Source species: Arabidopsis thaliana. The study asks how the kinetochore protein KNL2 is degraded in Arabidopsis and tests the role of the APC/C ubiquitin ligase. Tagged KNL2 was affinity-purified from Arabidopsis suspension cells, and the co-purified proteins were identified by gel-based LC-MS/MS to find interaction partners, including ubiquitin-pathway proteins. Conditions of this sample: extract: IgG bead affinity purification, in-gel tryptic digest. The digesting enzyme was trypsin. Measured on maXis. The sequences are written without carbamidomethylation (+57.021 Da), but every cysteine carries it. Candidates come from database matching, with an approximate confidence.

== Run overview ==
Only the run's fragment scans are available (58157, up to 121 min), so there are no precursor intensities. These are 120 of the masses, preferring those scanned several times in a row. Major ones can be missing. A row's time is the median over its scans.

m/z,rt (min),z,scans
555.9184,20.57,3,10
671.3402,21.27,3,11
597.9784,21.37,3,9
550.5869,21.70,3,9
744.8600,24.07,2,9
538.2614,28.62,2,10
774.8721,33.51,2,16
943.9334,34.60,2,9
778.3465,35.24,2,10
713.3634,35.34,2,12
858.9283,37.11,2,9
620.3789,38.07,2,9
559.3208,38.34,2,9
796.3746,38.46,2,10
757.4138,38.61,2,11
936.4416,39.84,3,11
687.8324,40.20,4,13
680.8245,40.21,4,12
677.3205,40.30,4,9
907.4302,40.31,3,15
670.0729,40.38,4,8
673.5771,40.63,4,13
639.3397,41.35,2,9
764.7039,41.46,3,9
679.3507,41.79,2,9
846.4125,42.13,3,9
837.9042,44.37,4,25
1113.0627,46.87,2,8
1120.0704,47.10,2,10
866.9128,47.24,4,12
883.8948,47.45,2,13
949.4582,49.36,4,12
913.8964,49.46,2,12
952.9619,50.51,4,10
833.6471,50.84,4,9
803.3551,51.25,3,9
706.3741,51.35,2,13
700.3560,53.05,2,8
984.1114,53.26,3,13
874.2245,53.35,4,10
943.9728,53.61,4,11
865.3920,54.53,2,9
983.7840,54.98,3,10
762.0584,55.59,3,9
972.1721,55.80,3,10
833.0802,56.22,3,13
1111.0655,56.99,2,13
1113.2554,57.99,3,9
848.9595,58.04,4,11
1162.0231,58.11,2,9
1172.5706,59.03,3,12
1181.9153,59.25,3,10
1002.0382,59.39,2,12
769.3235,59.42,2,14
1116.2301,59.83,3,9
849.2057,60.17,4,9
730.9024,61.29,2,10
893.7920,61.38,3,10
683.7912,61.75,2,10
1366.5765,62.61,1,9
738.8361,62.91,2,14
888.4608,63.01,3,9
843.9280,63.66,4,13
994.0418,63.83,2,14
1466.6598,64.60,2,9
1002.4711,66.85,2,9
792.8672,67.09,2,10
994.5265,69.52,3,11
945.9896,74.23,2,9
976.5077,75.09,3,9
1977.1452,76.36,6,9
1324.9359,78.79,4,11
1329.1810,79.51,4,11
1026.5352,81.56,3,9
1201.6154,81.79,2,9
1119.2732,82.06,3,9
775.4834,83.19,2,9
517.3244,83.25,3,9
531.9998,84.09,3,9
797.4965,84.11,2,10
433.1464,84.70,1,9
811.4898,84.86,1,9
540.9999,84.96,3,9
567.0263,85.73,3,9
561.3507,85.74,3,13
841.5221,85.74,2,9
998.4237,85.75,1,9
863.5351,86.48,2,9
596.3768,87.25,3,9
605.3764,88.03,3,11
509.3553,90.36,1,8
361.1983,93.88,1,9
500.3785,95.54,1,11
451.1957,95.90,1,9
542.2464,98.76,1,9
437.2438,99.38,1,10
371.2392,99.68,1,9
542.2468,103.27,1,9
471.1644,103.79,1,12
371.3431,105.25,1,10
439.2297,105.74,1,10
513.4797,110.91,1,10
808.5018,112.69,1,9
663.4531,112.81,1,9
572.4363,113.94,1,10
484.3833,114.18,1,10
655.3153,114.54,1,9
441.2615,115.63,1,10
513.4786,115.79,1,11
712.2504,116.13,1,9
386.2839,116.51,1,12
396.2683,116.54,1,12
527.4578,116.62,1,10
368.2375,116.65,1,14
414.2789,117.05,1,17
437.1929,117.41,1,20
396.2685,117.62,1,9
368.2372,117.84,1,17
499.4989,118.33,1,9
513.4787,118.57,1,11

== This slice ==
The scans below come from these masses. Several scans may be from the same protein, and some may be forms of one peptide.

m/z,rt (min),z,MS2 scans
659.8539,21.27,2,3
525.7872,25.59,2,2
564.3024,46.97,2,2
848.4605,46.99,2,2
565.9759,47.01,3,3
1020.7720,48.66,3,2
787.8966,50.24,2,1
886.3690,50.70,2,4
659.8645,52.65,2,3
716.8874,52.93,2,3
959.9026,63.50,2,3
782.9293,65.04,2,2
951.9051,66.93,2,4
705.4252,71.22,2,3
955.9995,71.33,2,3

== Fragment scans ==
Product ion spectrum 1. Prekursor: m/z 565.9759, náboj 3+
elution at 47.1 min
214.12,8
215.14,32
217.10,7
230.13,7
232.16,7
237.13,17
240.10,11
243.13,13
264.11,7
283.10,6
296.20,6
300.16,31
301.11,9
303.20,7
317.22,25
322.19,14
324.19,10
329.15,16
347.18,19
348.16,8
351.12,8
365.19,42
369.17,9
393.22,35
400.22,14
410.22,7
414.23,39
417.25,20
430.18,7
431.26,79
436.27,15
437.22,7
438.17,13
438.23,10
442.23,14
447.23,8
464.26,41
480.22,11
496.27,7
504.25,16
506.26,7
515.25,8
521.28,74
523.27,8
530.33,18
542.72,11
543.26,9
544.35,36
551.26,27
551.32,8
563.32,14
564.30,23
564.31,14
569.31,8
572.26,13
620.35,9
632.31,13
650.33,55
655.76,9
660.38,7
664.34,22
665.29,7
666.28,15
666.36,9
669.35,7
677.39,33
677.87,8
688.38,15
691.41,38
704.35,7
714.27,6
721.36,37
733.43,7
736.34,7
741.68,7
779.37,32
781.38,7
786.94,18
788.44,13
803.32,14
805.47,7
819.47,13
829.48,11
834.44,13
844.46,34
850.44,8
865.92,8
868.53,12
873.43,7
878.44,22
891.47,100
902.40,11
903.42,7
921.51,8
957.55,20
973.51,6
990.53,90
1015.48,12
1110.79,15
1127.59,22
Assignment: EIVNIHVGLAEQAFR [99%]
Interpreted peaks: 215.14 a2, 243.13 b2, 322.19 y2, 324.19 b3-H2O, 329.15 internal AEQ, 365.19 internal NIH, 393.22 y3, 438.23 b4-H2O, 442.23 internal LAEQ, 464.26 internal VNIH, 504.25 y4-NH3, 521.28 y4, 551.32 b5-H2O, 564.30 y10(2+), 632.31 y5-H2O, 650.33 y5, 669.35 y12-NH3(2+), 677.87 y12(2+), 688.38 b6-H2O, 721.36 y6, 834.44 y7, 844.46 b8-H2O, 891.47 y8, 957.55 b9-H2O, 973.51 y9-NH3, 990.53 y9, 1127.59 y10

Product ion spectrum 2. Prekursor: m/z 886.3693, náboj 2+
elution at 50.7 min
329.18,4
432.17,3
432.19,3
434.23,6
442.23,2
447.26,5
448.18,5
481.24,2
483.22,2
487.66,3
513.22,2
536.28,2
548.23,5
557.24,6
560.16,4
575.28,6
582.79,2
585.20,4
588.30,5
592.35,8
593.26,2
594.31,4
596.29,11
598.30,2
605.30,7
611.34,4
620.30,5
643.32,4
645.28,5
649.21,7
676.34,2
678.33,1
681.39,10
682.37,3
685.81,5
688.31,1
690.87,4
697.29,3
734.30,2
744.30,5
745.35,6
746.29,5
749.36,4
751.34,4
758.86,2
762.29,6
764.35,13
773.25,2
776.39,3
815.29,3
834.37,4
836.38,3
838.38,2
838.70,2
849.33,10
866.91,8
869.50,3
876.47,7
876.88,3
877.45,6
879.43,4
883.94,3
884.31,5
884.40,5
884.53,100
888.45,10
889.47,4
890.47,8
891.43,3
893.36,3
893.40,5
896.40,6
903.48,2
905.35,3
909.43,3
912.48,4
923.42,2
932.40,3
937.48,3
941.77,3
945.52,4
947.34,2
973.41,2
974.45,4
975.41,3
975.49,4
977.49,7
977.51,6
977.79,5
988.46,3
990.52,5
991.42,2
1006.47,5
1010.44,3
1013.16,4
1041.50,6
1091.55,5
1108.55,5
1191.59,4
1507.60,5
Assignment: EM[Oxidation]EDGALSSAAEEGNFV [65%]
Interpreted peaks: 548.23 y5-NH3, 560.16 b5-H2O, 649.21 b6, 744.30 b7-H2O, 762.29 b7, 836.38 y8, 849.33 b8, 923.42 y9, 1010.44 y10, 1507.60 b15

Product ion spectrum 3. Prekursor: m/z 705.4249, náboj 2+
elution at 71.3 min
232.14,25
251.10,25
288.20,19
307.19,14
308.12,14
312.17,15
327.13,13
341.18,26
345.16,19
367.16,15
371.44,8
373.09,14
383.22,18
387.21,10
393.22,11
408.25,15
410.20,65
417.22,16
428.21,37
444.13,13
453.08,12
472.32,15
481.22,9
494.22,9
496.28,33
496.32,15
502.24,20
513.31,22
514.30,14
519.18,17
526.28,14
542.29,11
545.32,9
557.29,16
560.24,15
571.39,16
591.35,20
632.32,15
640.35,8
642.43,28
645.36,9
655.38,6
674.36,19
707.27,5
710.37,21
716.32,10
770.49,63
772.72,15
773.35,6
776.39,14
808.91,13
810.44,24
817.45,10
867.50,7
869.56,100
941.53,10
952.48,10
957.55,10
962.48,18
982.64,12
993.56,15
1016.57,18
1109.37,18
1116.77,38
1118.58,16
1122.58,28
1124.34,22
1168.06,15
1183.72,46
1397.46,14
Assignment: [Delta:H(2)C(2)]-LSNSLVQAVALLR [90%]
Interpreted peaks: 288.20 y2, 341.18 b3, 410.20 b4-H2O, 428.21 b4, 472.32 y4, 571.39 y5, 642.43 y6, 770.49 y7, 869.56 y8, 982.64 y9, 1183.72 y11

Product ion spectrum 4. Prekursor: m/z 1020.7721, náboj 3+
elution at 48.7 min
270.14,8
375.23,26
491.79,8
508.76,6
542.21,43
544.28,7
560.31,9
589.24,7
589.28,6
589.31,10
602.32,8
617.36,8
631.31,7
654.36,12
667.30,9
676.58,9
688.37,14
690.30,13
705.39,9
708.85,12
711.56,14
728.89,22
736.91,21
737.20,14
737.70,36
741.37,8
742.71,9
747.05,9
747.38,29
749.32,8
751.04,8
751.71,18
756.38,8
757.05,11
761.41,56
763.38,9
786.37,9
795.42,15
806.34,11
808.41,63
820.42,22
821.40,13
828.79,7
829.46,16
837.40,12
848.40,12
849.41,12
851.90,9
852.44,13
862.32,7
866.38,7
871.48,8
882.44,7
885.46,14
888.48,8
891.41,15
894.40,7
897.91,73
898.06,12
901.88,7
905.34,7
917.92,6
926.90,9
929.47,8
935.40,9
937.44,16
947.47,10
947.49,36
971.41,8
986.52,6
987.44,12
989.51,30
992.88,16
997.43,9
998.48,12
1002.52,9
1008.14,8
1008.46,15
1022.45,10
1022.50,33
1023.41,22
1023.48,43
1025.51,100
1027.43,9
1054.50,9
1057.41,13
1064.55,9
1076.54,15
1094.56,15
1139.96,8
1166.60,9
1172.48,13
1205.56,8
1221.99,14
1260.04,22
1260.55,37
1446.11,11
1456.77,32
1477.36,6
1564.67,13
Assignment: APEEDPVQEKEEDDEDEEWGSLESLR [90%]
Interpreted peaks: 270.14 a3, 375.23 y3, 542.21 b5, 617.36 y5, 761.41 y7, 806.34 b14(2+), 866.38 b8, 929.47 y8-H2O, 947.49 y8, 992.88 b17(2+), 1057.41 b18(2+), 1076.54 y9, 1205.56 y10, 1260.04 y21(2+), 1260.55 y21(2+) M+1, 1564.67 y13

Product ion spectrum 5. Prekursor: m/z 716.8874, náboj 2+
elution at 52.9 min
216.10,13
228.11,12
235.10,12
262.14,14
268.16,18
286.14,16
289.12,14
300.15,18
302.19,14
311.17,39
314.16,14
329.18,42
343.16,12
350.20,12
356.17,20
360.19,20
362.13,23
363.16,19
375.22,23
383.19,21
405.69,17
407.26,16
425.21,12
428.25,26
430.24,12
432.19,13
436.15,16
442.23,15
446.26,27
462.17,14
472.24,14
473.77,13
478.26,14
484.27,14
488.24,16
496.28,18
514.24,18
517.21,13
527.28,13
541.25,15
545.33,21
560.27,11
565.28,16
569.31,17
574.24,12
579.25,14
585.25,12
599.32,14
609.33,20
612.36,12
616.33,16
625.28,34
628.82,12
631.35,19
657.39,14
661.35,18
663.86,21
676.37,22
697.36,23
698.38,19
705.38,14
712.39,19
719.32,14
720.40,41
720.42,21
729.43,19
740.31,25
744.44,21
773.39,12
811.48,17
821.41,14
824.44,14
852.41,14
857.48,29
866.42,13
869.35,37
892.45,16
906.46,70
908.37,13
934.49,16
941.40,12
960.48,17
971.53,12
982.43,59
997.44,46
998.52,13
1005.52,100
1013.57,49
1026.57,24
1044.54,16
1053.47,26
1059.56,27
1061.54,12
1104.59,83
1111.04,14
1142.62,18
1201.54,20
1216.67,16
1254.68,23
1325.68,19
Assignment: NTLVVTEMVADIK [99%]
Interpreted peaks: 216.10 b2, 286.14 internal VAD, 300.15 internal ADI, 311.17 b3-H2O, 329.18 b3, 362.13 internal TEM, 375.22 y3, 428.25 b4, 446.26 y4, 545.33 y5, 676.37 y6, 906.46 y8, 1005.52 y9, 1104.59 y10

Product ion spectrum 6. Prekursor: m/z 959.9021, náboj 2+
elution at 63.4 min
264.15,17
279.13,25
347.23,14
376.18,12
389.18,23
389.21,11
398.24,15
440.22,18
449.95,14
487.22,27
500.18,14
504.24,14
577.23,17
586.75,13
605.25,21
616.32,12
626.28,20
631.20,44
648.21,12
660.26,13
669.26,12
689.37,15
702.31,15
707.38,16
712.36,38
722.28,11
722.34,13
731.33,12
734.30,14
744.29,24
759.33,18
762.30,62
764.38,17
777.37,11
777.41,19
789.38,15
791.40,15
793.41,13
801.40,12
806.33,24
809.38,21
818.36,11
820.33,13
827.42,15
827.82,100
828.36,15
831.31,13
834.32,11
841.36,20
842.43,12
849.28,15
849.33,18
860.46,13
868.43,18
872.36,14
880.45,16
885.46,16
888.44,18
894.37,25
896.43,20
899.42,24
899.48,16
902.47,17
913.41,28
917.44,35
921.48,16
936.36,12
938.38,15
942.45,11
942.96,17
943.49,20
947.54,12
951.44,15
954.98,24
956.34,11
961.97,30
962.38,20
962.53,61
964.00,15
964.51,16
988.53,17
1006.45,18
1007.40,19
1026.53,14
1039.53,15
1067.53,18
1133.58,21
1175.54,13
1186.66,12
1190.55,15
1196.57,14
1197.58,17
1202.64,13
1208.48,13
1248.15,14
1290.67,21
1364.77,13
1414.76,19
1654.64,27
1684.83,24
Assignment: EM[Oxidation]EDGALSSAAEEGNFVF [90%]
Interpreted peaks: 631.20 b6-H2O, 734.30 a7, 744.29 b7-H2O, 762.30 b7, 831.31 b8-H2O, 841.36 y7, 849.33 b8, 872.36 b9-CH4SO, 936.36 b9, 1007.40 b10, 1654.64 b16

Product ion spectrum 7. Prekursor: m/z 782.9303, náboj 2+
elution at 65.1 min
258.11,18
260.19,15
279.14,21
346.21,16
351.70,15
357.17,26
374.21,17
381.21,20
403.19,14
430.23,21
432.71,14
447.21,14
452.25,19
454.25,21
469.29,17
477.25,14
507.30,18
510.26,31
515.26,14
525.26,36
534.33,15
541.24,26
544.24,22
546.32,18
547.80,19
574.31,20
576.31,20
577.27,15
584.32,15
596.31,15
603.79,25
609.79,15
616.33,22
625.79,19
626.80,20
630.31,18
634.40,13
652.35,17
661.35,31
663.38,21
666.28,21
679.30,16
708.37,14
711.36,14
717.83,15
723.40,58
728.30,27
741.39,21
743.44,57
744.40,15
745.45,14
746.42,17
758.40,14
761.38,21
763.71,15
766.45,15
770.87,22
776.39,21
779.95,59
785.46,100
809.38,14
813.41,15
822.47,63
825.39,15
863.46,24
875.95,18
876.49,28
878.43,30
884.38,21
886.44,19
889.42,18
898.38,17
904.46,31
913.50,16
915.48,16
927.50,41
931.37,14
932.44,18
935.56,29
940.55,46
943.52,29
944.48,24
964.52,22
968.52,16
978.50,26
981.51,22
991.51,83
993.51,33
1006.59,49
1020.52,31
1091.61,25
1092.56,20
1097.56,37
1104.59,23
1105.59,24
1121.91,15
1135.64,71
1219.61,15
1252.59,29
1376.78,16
Assignment: STIQEAIVSLAAAYK [99%]
Interpreted peaks: 381.21 y3, 430.23 b4, 452.25 y4, 630.31 b6, 723.40 y7, 822.47 y8, 935.56 y9, 1006.59 y10, 1135.64 y11, 1376.78 y13

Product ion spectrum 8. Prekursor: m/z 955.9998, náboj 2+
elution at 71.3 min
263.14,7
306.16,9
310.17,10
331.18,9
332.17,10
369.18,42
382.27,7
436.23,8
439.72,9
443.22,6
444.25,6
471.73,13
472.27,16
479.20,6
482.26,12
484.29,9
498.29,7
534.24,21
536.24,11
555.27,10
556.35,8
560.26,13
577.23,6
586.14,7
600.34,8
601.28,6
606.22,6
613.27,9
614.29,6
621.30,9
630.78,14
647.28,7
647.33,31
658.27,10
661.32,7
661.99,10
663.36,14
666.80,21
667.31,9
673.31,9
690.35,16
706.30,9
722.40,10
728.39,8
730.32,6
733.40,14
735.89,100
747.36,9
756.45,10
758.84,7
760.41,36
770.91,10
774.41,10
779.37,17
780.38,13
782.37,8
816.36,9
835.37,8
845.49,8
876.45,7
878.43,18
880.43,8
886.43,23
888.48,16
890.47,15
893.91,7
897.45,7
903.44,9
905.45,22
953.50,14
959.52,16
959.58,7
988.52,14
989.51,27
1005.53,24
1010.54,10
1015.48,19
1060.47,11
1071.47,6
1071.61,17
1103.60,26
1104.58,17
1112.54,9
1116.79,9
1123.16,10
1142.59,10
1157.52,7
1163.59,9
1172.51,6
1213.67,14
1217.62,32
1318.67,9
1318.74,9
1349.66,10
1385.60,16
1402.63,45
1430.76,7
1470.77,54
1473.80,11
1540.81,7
Assignment: M[Oxidation]IAFNTLVVTEMVADIK [90%]
Interpreted peaks: 332.17 b3, 600.34 y11-H2O(2+), 988.52 b9-NH3, 1005.53 b9, 1104.58 y10, 1217.62 b11-H2O, 1318.74 y12, 1349.66 b12-NH3

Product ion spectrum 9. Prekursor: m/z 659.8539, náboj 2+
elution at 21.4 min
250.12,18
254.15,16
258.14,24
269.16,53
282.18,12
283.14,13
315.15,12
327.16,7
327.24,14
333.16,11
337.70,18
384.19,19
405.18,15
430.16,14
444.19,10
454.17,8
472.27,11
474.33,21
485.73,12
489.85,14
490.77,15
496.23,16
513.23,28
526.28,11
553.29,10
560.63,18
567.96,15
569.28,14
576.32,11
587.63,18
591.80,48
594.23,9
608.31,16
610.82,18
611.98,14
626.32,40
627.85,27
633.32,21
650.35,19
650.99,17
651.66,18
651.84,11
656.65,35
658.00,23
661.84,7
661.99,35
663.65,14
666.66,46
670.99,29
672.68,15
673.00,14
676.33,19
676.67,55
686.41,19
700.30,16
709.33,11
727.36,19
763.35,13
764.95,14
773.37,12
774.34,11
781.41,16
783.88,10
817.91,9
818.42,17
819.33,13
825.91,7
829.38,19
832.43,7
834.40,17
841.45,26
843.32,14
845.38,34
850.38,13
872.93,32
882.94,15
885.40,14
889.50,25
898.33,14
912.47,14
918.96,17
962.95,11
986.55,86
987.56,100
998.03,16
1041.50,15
Assignment: M[Oxidation]GKPGQTEITLK [90%]
Interpreted peaks: 269.16 b3-CH4SO, 315.15 b3-H2O, 333.16 b3, 474.33 y4, 627.85 prec-CH4SO(2+), 686.41 y6-H2O, 845.38 b8, 889.50 y8, 986.55 y9, 987.56 y9 M+1

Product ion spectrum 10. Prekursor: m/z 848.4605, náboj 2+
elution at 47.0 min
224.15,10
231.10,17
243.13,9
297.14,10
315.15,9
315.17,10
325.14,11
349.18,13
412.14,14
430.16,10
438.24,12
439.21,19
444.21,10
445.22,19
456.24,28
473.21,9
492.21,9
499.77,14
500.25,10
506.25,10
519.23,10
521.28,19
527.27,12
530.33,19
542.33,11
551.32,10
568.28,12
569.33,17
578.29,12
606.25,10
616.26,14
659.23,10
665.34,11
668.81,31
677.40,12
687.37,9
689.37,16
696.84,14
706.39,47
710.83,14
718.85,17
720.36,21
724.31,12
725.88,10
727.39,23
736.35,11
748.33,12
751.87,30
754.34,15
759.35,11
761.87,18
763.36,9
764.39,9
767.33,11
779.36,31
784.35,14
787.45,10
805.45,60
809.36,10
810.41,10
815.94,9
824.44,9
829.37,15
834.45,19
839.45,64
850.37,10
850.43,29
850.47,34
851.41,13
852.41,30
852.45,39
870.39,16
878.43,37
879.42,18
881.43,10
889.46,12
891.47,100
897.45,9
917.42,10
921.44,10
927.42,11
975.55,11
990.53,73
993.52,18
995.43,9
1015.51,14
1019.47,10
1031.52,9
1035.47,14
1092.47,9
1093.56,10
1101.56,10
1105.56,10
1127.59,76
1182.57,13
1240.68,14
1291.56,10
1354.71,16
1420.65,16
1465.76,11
Same neutral mass as scan 1, in a different charge state and at about the same time. Recurring here: that scan's b2, y4, y7, y8, y9 and y10.
Assignment: EIVNIHVGLAEQAFR [99%]
Interpreted peaks: 243.13 b2, 438.24 b4-H2O, 439.21 b4-NH3, 456.24 b4, 521.28 y4, 551.32 b5-H2O, 569.33 b5, 689.37 b6-NH3, 706.39 b6, 727.39 y13(2+), 787.45 b7-H2O, 805.45 b7, 834.45 y7, 839.45 prec-H2O(2+), 891.47 y8, 975.55 b9, 990.53 y9, 1127.59 y10, 1240.68 y11, 1354.71 y12

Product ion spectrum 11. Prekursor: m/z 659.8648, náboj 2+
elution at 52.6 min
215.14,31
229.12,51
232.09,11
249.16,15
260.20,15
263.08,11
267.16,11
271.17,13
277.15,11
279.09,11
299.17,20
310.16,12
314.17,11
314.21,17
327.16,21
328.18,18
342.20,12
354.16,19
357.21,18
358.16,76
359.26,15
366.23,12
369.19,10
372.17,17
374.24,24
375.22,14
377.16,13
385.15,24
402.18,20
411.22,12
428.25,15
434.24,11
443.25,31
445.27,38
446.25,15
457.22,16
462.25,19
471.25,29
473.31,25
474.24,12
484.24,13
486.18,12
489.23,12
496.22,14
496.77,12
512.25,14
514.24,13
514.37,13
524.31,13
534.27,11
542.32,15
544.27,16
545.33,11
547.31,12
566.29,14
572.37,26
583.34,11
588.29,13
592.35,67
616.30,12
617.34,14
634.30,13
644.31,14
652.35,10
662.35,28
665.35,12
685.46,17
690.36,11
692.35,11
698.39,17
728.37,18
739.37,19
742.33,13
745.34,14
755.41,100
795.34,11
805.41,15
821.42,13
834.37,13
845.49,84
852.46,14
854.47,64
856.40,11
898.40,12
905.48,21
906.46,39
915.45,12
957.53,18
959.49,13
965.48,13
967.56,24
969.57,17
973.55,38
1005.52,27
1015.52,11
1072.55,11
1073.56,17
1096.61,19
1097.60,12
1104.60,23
Against scan 5, this peptide measures about 114.05 Da lighter. Recurring here: that scan's y3, y4, y5, y8, y9 and y10. Shifted by that mass: scan 5's b3 to 215.14 (b2 here), b4 to 314.21 (b3 here).
Assignment: TLVVTEMVADIK [90%]
Interpreted peaks: 215.14 b2, 260.20 y2, 314.21 b3, 357.21 y3-H2O, 375.22 y3, 428.25 y4-H2O, 446.25 y4, 545.33 y5, 805.41 y7, 906.46 y8, 1005.52 y9, 1104.60 y10

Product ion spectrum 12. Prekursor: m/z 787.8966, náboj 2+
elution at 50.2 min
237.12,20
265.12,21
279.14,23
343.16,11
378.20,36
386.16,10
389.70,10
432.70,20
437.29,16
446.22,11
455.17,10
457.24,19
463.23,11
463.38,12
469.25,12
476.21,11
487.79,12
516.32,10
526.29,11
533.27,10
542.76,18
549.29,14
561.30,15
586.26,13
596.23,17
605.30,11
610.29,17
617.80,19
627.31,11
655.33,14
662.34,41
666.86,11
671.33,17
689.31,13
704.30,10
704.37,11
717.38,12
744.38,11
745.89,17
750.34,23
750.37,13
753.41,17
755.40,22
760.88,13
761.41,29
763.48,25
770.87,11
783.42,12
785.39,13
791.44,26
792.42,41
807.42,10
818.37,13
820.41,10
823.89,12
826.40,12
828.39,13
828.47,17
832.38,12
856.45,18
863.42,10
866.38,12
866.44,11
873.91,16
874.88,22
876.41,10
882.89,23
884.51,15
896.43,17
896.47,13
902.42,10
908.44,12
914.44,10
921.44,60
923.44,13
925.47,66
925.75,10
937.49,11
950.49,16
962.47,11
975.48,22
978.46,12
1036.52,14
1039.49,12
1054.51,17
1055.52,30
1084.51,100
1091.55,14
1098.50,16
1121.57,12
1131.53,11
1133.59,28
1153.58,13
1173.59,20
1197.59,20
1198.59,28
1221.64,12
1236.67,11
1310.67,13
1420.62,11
Assignment: TYLLYCVTGEVTR [99%]
Interpreted peaks: 237.12 a2, 265.12 b2, 378.20 b3, 542.76 y9(2+), 561.30 y5, 662.34 y6, 744.38 y7-NH3, 761.41 y7, 921.44 y8, 1084.51 y9, 1197.59 y10, 1198.59 y10 M+1, 1310.67 y11

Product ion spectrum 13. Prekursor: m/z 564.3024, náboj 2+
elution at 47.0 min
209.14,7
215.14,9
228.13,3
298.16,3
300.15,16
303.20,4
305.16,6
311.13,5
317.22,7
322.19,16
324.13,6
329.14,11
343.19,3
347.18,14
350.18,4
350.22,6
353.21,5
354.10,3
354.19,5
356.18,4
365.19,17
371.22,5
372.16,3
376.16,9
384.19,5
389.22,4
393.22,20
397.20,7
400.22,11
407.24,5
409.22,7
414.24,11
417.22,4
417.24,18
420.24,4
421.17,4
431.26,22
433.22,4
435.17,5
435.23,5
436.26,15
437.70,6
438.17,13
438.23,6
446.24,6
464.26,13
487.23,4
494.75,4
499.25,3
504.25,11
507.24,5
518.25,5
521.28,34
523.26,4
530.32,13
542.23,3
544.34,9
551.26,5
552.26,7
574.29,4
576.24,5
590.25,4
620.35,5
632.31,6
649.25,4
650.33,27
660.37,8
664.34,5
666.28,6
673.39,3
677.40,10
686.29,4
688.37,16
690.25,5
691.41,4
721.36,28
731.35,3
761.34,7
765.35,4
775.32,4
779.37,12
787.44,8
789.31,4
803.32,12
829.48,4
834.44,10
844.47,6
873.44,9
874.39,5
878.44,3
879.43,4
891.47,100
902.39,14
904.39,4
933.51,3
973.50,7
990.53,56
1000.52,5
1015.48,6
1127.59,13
Relative to scan 1, this peptide measures about 568.32 Da lighter. Recurring here: scan 1's y2, y3, y4, y5, y6, y7, y8 and y9.
Assignment: HVGLAEQAFR [99%]
Interpreted peaks: 209.14 a2, 305.16 y2-NH3, 311.13 internal AEQ-H2O, 322.19 y2, 329.14 internal AEQ, 389.22 b4-H2O, 393.22 y3, 407.24 b4, 409.22 y7-NH3(2+), 446.24 y8(2+), 504.25 y4-NH3, 521.28 y4, 632.31 y5-H2O, 650.33 y5, 721.36 y6, 834.44 y7, 891.47 y8, 973.50 y9-NH3, 990.53 y9, 1127.59 prec

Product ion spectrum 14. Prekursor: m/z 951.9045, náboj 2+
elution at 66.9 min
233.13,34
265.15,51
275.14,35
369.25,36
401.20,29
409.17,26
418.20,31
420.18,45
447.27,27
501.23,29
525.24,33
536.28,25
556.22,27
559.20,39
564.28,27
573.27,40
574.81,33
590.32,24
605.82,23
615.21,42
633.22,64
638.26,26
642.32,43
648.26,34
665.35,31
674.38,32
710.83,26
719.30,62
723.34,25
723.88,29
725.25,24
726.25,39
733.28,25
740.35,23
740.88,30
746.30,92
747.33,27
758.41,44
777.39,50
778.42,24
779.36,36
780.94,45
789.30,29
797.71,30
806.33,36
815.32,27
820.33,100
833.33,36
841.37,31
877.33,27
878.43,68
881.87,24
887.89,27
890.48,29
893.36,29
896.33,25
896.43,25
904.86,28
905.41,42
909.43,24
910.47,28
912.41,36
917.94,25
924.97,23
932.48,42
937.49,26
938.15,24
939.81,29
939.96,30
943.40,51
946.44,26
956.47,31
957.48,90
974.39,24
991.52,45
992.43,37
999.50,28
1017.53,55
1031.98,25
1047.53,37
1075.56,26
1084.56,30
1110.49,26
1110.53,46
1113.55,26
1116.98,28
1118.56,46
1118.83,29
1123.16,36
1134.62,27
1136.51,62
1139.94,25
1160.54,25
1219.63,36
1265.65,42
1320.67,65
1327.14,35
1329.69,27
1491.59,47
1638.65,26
Compared with scan 6, the neutral mass is about 16.00 Da lighter. The peaks in common include scan 6's y7. Moved by the same mass: that scan's b7 to 746.30, b8 to 833.33, b16 to 1638.65.
Assignment: EMEDGALSSAAEEGNFVF [90%]
Interpreted peaks: 265.15 y2, 615.21 b6-H2O, 633.22 b6, 746.30 b7, 815.32 b8-H2O, 833.33 b8, 841.37 y7, 912.41 y8, 943.40 prec-NH3(2+), 1491.59 b15, 1638.65 b16

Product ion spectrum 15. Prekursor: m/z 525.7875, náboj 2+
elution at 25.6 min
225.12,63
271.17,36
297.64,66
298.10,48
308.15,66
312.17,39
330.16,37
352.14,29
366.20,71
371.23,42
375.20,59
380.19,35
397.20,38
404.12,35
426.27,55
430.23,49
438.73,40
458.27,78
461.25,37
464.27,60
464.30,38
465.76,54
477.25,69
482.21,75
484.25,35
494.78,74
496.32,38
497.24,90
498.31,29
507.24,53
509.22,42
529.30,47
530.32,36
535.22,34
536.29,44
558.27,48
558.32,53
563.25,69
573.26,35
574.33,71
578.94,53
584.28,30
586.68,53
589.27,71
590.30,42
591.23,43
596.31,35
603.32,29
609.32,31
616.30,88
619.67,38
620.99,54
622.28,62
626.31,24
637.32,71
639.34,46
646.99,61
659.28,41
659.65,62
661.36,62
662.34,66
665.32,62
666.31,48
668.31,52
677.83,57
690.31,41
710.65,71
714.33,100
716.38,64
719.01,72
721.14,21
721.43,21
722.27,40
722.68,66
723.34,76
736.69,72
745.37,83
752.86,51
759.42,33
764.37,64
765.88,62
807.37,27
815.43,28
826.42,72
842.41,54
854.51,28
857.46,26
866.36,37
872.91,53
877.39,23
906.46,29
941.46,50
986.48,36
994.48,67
Assignment: unassigned

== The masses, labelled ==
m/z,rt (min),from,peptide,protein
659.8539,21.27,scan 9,M[Oxidation]GKPGQTEITLK,TIC110
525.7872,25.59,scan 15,no label,-
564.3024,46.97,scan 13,HVGLAEQAFR,TIC110
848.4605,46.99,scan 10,EIVNIHVGLAEQAFR,TIC110
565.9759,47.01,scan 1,EIVNIHVGLAEQAFR,TIC110
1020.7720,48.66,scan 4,APEEDPVQEKEEDDEDEEWGSLESLR,TIC110
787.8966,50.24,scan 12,TYLLYCVTGEVTR,TIC110
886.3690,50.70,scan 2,EM[Oxidation]EDGALSSAAEEGNFV (uncertain),"TIC110, if the peptide is right"
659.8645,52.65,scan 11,TLVVTEMVADIK,TIC110
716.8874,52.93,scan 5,NTLVVTEMVADIK,TIC110
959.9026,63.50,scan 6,EM[Oxidation]EDGALSSAAEEGNFVF,TIC110
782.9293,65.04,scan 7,STIQEAIVSLAAAYK,ARM repeat superfamily protein (F4IVJ8)
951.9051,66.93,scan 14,EMEDGALSSAAEEGNFVF,TIC110
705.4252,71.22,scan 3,[Delta:H(2)C(2)]-LSNSLVQAVALLR,TIC110
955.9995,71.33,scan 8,M[Oxidation]IAFNTLVVTEMVADIK,TIC110

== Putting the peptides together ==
- Scans 1, 3, 4, 5, 6, 8, 9, 10, 11, 12, 13 and 14: 10 peptides of Protein TIC110, chloroplastic (TIC110, Q8LPR9). These scans cover residues 638-654, 661-686, 698-709, 723-735, 767-781, 915-927 and 999-1016 of its 1016 residues. Scan 2 may belong here too.